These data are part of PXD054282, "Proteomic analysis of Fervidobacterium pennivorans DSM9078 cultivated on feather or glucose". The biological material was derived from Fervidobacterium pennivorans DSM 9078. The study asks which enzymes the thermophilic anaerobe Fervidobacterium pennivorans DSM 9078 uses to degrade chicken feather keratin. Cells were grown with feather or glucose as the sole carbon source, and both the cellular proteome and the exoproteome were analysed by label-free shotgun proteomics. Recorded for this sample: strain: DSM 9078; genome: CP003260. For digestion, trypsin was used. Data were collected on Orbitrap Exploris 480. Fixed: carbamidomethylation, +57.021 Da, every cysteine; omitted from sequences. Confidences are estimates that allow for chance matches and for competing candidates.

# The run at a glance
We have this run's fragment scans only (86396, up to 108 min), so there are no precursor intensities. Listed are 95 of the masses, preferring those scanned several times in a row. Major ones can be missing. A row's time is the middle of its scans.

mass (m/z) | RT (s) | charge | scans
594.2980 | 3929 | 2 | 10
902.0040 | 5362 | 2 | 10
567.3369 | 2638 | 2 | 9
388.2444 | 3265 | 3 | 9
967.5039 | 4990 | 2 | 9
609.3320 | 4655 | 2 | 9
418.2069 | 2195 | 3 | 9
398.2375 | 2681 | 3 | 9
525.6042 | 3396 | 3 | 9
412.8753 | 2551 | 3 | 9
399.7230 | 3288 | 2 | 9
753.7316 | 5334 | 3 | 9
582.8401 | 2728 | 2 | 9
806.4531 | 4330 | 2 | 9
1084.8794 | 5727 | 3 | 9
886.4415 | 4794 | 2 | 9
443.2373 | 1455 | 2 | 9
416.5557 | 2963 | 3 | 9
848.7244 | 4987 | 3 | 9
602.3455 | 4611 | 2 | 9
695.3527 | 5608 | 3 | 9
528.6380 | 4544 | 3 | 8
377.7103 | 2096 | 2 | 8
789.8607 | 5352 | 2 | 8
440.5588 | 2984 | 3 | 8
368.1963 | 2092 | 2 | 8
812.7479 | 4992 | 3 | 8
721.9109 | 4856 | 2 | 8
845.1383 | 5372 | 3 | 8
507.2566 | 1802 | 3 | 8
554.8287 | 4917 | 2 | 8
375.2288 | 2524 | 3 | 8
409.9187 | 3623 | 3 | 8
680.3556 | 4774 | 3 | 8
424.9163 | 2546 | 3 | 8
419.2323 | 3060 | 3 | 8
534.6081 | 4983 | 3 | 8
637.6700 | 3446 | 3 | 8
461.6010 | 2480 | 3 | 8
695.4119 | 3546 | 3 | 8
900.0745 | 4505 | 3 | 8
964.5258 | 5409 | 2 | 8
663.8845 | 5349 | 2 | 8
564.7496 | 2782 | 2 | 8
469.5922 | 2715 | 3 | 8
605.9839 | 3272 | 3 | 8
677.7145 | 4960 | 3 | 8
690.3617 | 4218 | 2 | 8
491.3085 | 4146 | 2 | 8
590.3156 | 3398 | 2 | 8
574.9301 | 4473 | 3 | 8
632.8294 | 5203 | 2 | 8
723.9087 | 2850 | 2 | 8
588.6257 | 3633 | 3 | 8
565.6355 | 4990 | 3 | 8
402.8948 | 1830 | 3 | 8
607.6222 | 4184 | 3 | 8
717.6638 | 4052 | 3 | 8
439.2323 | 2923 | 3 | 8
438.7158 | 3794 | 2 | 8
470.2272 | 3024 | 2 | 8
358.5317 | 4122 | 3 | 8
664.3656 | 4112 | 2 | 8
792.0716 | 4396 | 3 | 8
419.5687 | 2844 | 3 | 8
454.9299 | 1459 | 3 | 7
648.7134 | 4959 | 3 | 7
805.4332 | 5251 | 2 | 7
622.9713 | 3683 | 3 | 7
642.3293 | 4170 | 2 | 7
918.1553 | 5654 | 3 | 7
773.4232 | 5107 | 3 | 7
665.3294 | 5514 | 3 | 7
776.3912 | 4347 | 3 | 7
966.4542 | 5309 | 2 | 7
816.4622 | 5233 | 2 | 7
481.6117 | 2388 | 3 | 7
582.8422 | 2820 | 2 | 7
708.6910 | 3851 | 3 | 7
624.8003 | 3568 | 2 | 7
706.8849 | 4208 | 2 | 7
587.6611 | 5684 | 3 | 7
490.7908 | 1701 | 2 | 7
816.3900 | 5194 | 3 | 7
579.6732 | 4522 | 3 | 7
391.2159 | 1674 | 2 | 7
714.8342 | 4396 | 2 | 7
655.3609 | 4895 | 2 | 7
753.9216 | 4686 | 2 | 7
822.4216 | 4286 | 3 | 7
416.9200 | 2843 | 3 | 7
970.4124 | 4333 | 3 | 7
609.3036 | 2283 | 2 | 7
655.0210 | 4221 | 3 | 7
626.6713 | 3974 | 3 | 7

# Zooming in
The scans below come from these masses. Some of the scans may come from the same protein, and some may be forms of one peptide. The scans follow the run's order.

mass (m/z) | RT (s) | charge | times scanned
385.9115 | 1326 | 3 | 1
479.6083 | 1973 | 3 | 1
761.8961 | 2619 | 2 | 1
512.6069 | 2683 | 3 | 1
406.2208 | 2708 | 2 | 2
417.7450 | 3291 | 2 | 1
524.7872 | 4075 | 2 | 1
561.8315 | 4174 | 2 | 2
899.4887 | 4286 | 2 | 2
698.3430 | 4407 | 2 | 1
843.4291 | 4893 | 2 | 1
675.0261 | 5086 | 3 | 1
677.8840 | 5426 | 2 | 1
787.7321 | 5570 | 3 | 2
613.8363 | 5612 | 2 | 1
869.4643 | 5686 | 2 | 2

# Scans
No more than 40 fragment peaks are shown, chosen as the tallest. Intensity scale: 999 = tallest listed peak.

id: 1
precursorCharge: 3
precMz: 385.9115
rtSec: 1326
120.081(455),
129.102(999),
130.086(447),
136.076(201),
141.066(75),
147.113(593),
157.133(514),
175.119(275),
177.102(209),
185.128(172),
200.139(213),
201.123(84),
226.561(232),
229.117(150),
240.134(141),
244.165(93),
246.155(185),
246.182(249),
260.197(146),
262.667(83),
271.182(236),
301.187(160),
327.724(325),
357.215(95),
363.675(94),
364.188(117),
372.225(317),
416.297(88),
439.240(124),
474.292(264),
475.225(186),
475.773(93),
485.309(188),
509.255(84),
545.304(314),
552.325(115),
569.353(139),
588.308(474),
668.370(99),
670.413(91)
Plausible peptides:
* KRGNLIVEVK	0.90
Assigned peaks: 129.102 y1-H2O, 130.086 y1-NH3, 147.113 y1, 246.182 y2, 357.215 y3-H2O, 439.240 b4-NH3, 474.292 y4, 552.325 b5-NH3, 569.353 b5

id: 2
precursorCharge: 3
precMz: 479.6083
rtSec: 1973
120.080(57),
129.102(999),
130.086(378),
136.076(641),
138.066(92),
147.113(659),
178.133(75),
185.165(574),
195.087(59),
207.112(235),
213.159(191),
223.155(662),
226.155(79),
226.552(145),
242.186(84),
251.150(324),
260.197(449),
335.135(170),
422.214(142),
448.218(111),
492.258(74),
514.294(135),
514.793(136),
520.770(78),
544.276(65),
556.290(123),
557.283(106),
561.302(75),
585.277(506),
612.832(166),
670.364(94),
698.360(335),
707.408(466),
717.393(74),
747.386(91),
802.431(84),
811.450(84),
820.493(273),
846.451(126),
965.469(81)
Plausible peptides:
* LVIAGHVDEKDLK	0.99
Assigned peaks: 129.102 y1-H2O, 130.086 y1-NH3, 147.113 y1, 185.165 a2, 213.159 b2, 242.186 y2-H2O, 260.197 y2, 492.258 y8++, 520.770 y9++, 556.290 y10++, 612.832 y11++, 747.386 y6, 846.451 y7
Likely interfering peptide: HIGNYLLK/2 at m/z 479.28, with 251.150 b2, 422.214 b4, 585.277 b5, 698.360 b6, 707.408 y6, 811.450 b7, 820.493 y7

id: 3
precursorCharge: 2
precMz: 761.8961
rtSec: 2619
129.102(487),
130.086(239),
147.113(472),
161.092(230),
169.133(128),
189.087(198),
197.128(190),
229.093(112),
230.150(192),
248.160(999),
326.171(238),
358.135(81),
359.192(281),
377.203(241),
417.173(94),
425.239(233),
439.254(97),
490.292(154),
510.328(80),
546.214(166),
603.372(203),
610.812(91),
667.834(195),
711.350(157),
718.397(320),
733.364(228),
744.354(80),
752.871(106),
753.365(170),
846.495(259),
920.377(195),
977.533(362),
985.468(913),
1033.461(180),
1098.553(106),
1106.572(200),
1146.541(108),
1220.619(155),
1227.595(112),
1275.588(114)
Plausible peptides:
* VPVEIPSGTQPNER	0.90
Assigned peaks: 169.133 a2, 197.128 b2, 425.239 b4, 985.468 y9, 1098.553 y10, 1227.595 y11

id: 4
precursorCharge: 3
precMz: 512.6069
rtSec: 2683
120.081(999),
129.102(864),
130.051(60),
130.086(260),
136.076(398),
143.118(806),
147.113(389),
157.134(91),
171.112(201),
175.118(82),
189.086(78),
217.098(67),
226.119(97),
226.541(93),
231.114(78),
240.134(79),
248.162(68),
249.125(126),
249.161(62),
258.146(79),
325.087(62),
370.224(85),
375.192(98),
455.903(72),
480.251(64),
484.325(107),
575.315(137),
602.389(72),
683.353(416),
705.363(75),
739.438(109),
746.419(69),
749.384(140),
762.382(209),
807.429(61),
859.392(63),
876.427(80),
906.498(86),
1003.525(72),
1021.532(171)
Plausible peptides:
* AVSEKDVERVFEK	0.99
Assigned peaks: 120.081 immonium F, 129.102 y1-H2O, 130.086 y1-NH3, 143.118 a2, 147.113 y1, 171.112 b2, 240.134 b3-H2O, 258.146 b3, 455.903 y11+++, 575.315 y9++, 683.353 y11++, 807.429 y6, 906.498 y7, 1003.525 y8-H2O, 1021.532 y8

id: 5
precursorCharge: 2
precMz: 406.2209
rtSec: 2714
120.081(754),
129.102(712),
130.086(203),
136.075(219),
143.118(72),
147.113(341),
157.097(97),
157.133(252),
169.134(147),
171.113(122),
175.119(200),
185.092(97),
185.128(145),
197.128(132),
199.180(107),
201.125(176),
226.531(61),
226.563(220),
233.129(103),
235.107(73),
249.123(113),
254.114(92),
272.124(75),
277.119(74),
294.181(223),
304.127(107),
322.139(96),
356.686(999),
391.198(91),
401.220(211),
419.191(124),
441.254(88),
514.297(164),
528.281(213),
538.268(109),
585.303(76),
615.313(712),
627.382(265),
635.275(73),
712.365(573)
Plausible peptides:
* VPSSFFK	0.99
Assigned peaks: 120.081 immonium F, 129.102 y1-H2O, 130.086 y1-NH3, 147.113 y1, 157.097 internal PS-CO, 169.134 a2, 185.092 internal PS, 197.128 b2, 235.107 internal SF, 254.114 internal PSS-H2O, 272.124 internal PSS, 294.181 y2, 304.127 internal SSF-H2O, 322.139 internal SSF, 356.686 y6++, 419.191 internal PSSF, 528.281 y4, 615.313 y5, 712.365 y6

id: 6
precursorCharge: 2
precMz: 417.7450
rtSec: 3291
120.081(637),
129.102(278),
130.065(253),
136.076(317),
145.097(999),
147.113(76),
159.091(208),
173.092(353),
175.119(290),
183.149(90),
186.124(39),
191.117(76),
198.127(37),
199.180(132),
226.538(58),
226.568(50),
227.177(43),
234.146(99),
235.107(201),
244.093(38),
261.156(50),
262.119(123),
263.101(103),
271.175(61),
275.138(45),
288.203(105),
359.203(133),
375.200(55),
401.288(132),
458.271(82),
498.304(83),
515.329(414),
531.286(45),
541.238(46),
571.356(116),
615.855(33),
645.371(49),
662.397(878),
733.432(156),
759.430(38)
Plausible peptides:
* TAFNILR	0.99
Assigned peaks: 120.081 immonium F, 145.097 a2, 173.092 b2, 175.119 y1, 199.180 internal IL-CO, 227.177 internal IL, 262.119 internal FN, 271.175 y2-NH3, 288.203 y2, 375.200 internal FNI, 401.288 y3, 498.304 y4-NH3, 515.329 y4, 645.371 y5-NH3, 662.397 y5, 733.432 y6

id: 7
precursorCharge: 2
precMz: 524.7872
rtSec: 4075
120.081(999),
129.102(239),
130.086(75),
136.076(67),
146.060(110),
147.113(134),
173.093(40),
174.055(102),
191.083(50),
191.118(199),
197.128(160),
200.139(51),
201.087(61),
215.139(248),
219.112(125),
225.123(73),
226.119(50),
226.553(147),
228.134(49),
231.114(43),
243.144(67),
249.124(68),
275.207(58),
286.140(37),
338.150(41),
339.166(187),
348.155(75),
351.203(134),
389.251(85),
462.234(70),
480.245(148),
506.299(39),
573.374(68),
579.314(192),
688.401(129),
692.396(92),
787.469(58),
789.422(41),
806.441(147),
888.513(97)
Plausible peptides:
* ELNLVEGFK	0.99
Assigned peaks: 120.081 immonium F, 129.102 y1-H2O, 130.086 y1-NH3, 147.113 y1, 200.139 internal LN-CO, 215.139 a2, 225.123 b2-H2O, 228.134 internal LN, 286.140 internal VEG, 339.166 b3-H2O, 351.203 y3, 462.234 y4-H2O, 480.245 y4, 579.314 y5, 692.396 y6, 789.422 y7-NH3, 806.441 y7

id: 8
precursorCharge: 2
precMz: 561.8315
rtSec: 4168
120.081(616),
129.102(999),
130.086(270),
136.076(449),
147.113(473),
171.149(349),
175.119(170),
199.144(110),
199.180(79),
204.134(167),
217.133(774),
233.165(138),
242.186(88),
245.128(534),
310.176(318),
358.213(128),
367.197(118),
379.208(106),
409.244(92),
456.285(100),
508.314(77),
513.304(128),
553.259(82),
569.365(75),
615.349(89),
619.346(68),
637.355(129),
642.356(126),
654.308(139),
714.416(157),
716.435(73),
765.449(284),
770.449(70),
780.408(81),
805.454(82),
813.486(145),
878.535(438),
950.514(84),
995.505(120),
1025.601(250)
Plausible peptides:
* MLIKLFETK	0.65
* anything else	0.35
Assigned peaks: 120.081 immonium F, 129.102 y1-H2O, 130.086 y1-NH3, 147.113 y1, 242.186 internal IK, 245.128 b2, 310.176 y5-H2O++, 358.213 b3, 619.346 y5-H2O, 637.355 y5, 765.449 y6, 878.535 y7
Likely interfering peptide: VVLQHIDLLTGEYGK/3 at m/z 562.31, with 199.144 b2, 204.134 y2, 367.197 y3, 553.259 y5, 654.308 y6, 805.454 b7, 995.505 y9

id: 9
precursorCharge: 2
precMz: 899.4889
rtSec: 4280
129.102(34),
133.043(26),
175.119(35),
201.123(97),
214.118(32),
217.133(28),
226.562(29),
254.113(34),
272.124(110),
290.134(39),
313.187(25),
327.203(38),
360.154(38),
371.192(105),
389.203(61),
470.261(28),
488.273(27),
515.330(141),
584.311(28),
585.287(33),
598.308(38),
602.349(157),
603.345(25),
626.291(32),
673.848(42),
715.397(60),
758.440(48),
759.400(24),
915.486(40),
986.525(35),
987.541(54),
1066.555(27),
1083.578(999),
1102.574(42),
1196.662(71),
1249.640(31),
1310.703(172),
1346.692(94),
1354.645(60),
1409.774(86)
Plausible peptides:
* TSTVVNIPAGVEDGAVIR	0.99
Assigned peaks: 175.119 y1, 201.123 internal TV, 214.118 internal VN, 272.124 b3-H2O, 290.134 b3, 313.187 internal VVN, 327.203 internal VNI, 371.192 b4-H2O, 389.203 b4, 470.261 b5-H2O, 488.273 b5, 515.330 y5, 585.287 b6-NH3, 715.397 b7, 759.400 y7, 915.486 y9, 986.525 y10, 1066.555 y11-NH3, 1083.578 y11, 1196.662 y12, 1310.703 y13, 1409.774 y14

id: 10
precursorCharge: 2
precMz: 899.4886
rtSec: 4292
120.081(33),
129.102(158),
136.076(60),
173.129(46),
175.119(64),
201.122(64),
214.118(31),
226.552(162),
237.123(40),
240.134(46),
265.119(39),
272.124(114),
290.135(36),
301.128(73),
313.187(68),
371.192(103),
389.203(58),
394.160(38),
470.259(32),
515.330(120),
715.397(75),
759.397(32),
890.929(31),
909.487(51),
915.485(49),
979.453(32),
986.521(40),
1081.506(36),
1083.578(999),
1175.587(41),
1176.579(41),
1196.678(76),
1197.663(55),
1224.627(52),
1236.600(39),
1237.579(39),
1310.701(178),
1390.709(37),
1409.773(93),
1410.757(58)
Same precursor as scan 9 and at about the same time. The peaks in common include that scan's y1, y5, y7, y9, y10, y11, y13 and y14.
Plausible peptides:
* TSTVVNIPAGVEDGAVIR	0.99
Assigned peaks: 173.129 internal TV-CO, 175.119 y1, 201.122 internal TV, 214.118 internal VN, 272.124 b3-H2O, 290.135 b3, 313.187 internal VVN, 371.192 b4-H2O, 389.203 b4, 470.259 b5-H2O, 515.330 y5, 715.397 b7, 759.397 y7, 915.485 y9, 986.521 y10, 1083.578 y11, 1310.701 y13, 1409.773 y14

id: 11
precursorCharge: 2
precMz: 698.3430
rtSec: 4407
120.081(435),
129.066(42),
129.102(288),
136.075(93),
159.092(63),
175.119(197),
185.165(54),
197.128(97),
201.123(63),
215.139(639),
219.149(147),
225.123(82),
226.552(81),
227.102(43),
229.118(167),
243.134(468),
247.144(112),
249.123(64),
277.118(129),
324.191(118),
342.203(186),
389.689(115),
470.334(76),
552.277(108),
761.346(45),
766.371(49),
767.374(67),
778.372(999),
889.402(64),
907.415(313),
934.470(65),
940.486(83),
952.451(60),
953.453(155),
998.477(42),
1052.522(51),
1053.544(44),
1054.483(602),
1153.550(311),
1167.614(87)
Plausible peptides:
* EIVFEPEFTER	0.99
Assigned peaks: 120.081 immonium F, 175.119 y1, 215.139 a2, 219.149 internal VF-CO, 225.123 b2-H2O, 227.102 internal EP, 243.134 b2, 247.144 internal VF, 249.123 internal FT, 277.118 internal FE, 324.191 b3-H2O, 342.203 b3, 389.689 y6++, 552.277 y4, 761.346 y6-NH3, 778.372 y6, 889.402 y7-H2O, 907.415 y7, 1054.483 y8, 1153.550 y9

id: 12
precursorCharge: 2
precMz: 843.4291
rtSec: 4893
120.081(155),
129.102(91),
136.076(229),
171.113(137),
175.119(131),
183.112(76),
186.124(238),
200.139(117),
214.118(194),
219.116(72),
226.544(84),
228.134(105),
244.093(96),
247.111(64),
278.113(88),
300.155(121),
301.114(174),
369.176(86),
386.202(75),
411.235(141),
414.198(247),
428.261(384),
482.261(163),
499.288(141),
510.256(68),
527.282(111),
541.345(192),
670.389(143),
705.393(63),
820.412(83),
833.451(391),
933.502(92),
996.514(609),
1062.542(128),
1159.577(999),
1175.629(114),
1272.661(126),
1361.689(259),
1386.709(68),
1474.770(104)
Plausible peptides:
* LGENIYYYEIPGVR	0.99
Assigned peaks: 136.076 immonium Y, 171.113 b2, 175.119 y1, 200.139 internal NI-CO, 228.134 internal NI, 244.093 internal EN, 300.155 b3, 301.114 internal GEN, 386.202 a4, 411.235 y4-NH3, 414.198 b4, 428.261 y4, 499.288 a5, 510.256 b5-NH3, 527.282 b5, 541.345 y5, 670.389 y6, 833.451 y7, 996.514 y8, 1159.577 y9, 1272.661 y10, 1386.709 y11

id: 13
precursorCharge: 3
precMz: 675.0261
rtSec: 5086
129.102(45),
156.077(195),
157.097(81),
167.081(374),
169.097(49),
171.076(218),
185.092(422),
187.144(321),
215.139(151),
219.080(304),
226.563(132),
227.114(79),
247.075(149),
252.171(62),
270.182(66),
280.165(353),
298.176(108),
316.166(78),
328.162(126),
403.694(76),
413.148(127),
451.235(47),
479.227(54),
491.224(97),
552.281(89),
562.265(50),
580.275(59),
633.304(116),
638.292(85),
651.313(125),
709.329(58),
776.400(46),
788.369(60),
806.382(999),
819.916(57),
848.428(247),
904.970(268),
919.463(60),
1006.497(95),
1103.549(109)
Plausible peptides:
* TLLGSGMSSVLFEQIRER	0.60
* anything else	0.40
Assigned peaks: 187.144 a2, 215.139 b2, 776.400 y13++, 819.916 y14++, 848.428 y15++, 904.970 y16++

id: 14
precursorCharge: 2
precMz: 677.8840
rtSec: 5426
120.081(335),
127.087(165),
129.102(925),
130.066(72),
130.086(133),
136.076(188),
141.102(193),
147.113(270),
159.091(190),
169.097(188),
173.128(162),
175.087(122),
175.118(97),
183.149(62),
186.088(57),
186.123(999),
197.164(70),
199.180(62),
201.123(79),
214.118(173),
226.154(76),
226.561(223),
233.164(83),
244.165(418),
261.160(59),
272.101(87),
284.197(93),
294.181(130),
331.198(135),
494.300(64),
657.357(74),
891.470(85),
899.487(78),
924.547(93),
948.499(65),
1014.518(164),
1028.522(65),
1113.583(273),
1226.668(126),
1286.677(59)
Plausible peptides:
* KLVDELYSLFK	0.99
Assigned peaks: 120.081 immonium F, 129.102 y1-H2O, 130.086 y1-NH3, 136.076 immonium Y, 147.113 y1, 294.181 y2, 494.300 y4, 657.357 y5, 899.487 y7, 948.499 b8, 1014.518 y8, 1113.583 y9, 1226.668 y10

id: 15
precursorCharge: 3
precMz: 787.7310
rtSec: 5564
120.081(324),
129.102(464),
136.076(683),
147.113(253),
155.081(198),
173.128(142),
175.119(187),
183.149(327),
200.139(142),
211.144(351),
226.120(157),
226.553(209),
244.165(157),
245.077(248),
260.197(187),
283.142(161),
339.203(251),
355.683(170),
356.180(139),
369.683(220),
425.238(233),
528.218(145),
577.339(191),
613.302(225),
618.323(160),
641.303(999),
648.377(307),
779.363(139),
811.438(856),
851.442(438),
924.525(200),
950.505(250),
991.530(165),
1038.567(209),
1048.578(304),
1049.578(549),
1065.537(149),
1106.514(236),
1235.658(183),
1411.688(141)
Plausible peptides:
* FAHDGIPLVDEENIYASMVLK	0.99
Assigned peaks: 120.081 immonium F, 129.102 y1-H2O, 136.076 immonium Y, 147.113 y1, 183.149 internal IP-CO, 211.144 internal IP, 245.077 internal DE, 260.197 y2, 369.683 b7++, 425.238 internal PLVD, 528.218 b5, 577.339 y5, 641.303 b6, 648.377 y6, 811.438 y7, 851.442 b8, 924.525 y8, 950.505 b9, 1038.567 y9, 1065.537 b10, 1411.688 y12

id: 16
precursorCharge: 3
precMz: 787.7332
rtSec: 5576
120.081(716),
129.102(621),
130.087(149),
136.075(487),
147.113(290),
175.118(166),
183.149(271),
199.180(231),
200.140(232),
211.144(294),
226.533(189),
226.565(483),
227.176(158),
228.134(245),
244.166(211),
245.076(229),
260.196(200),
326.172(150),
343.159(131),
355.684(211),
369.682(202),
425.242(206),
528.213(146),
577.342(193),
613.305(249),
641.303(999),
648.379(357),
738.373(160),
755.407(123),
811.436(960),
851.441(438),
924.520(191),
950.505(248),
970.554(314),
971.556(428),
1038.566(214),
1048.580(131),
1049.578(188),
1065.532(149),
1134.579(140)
Same precursor as scan 15 and at about the same time. Shared peaks include scan 15's b10, y1, y2, y5, y6, y7, y8 and y9.
Plausible peptides:
* FAHDGIPLVDEENIYASMVLK	0.99
Assigned peaks: 120.081 immonium F, 129.102 y1-H2O, 130.087 y1-NH3, 136.075 immonium Y, 147.113 y1, 183.149 internal IP-CO, 200.140 internal NI-CO, 211.144 internal IP, 228.134 internal NI, 245.076 internal DE, 260.196 y2, 369.682 b7++, 425.242 internal PLVD, 528.213 b5, 577.342 y5, 613.305 a6, 641.303 b6, 648.379 y6, 811.436 y7, 851.441 b8, 924.520 y8, 950.505 b9, 1038.566 y9, 1065.532 b10

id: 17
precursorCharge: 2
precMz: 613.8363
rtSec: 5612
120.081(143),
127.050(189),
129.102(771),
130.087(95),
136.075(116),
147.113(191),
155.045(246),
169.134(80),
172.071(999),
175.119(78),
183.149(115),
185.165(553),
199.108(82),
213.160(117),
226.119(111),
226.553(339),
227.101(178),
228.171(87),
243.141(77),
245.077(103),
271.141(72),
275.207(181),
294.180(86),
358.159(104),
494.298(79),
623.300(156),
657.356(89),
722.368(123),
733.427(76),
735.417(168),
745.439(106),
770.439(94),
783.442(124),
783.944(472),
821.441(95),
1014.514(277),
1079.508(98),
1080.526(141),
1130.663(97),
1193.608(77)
Against scan 14, this peptide measures about 128.10 Da lighter. The peaks in common include scan 14's y1, y2, y4, y5 and y8.
Plausible peptides:
* LVDELYSLFK	0.99
Assigned peaks: 120.081 immonium F, 129.102 y1-H2O, 130.087 y1-NH3, 136.075 immonium Y, 147.113 y1, 185.165 a2, 213.160 b2, 294.180 y2, 358.159 internal DEL, 494.298 y4, 657.356 y5, 770.439 y6, 1014.514 y8

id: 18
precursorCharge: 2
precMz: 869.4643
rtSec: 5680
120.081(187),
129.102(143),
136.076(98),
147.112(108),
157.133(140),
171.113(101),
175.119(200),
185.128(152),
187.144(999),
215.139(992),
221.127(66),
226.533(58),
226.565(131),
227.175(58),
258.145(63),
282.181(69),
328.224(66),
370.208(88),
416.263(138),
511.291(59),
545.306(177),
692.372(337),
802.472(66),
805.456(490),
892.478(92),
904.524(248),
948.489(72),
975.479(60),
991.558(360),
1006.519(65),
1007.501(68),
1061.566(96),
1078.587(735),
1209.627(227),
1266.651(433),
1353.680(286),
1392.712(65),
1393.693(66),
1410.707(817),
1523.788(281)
Plausible peptides:
* TLLGSGMSSVLFEQIR	0.99
Assigned peaks: 120.081 immonium F, 171.113 internal LG, 175.119 y1, 187.144 a2, 215.139 b2, 227.175 internal LL, 258.145 internal LGS, 328.224 b3, 416.263 y3, 511.291 b6-H2O, 545.306 y4, 692.372 y5, 805.456 y6, 904.524 y7, 991.558 y8, 1061.566 y9-NH3, 1078.587 y9, 1209.627 y10, 1266.651 y11, 1353.680 y12, 1410.707 y13, 1523.788 y14

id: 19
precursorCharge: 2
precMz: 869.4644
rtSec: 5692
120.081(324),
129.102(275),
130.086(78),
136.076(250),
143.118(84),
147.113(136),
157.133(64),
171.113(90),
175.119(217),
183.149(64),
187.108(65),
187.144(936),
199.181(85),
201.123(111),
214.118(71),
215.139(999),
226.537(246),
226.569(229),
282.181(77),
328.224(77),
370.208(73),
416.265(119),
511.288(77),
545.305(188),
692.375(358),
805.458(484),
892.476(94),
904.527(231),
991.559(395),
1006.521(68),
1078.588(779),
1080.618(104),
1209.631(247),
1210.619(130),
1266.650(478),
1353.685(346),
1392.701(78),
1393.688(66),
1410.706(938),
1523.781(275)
Same precursor as scan 18 and at about the same time. Shared peaks include scan 18's y7, y8, y9, y10, y11, y12, y13 and y14.
Plausible peptides:
* TLLGSGMSSVLFEQIR	0.99
Assigned peaks: 120.081 immonium F, 143.118 internal LG-CO, 171.113 internal LG, 175.119 y1, 187.108 internal SV, 187.144 a2, 215.139 b2, 328.224 b3, 416.265 y3, 511.288 b6-H2O, 545.305 y4, 692.375 y5, 805.458 y6, 904.527 y7, 991.559 y8, 1078.588 y9, 1209.631 y10, 1266.650 y11, 1353.685 y12, 1392.701 y13-H2O, 1393.688 y13-NH3, 1410.706 y13, 1523.781 y14

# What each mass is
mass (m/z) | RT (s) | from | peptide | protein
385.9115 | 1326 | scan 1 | KRGNLIVEVK | dnaJ
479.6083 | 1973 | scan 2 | LVIAGHVDEKDLK | Zn-dependent peptidase (H9UA00)
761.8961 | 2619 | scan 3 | VPVEIPSGTQPNER | dnaJ
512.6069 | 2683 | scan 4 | AVSEKDVERVFEK | Zn-dependent peptidase (H9UA00)
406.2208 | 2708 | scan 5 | VPSSFFK | Zn-dependent peptidase (H9UA00)
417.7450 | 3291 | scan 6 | TAFNILR | Zn-dependent peptidase (H9UA00)
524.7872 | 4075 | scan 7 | ELNLVEGFK | Zn-dependent peptidase (H9UA00)
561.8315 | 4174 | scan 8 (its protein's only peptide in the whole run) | MLIKLFETK (uncertain) | Inositol-1-monophosphatase (A0A7V4NFA9), if the peptide is right (rests on one peptide)
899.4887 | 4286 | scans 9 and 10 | TSTVVNIPAGVEDGAVIR | dnaJ
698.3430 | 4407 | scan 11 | EIVFEPEFTER | Zn-dependent peptidase (H9UA00)
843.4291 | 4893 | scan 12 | LGENIYYYEIPGVR | Zn-dependent peptidase (H9UA00)
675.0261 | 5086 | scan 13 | TLLGSGMSSVLFEQIRER (uncertain) | Zn-dependent peptidase (H9UA00), if the peptide is right
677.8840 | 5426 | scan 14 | KLVDELYSLFK | Zn-dependent peptidase (H9UA00)
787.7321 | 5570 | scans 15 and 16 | FAHDGIPLVDEENIYASMVLK | Zn-dependent peptidase (H9UA00)
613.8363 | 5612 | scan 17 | LVDELYSLFK | Zn-dependent peptidase (H9UA00)
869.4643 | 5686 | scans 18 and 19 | TLLGSGMSSVLFEQIR | Zn-dependent peptidase (H9UA00)

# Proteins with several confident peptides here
- Scans 1, 3, 9 and 10: 3 peptides of Chaperone protein DnaJ (dnaJ, H9UEI2). These scans cover residues 236-253, 316-329 and 344-353 of its 379 residues.
- Scans 2, 4, 5, 6, 7, 11, 12, 14, 15, 16, 17, 18 and 19: 11 peptides of Zn-dependent peptidase (Ferpe_0192, H9UA00). These scans cover residues 19-32, 100-124, 195-207, 211-219, 246-282, 317-327 and 383-395 of its 421 residues. Scan 13 may belong here too.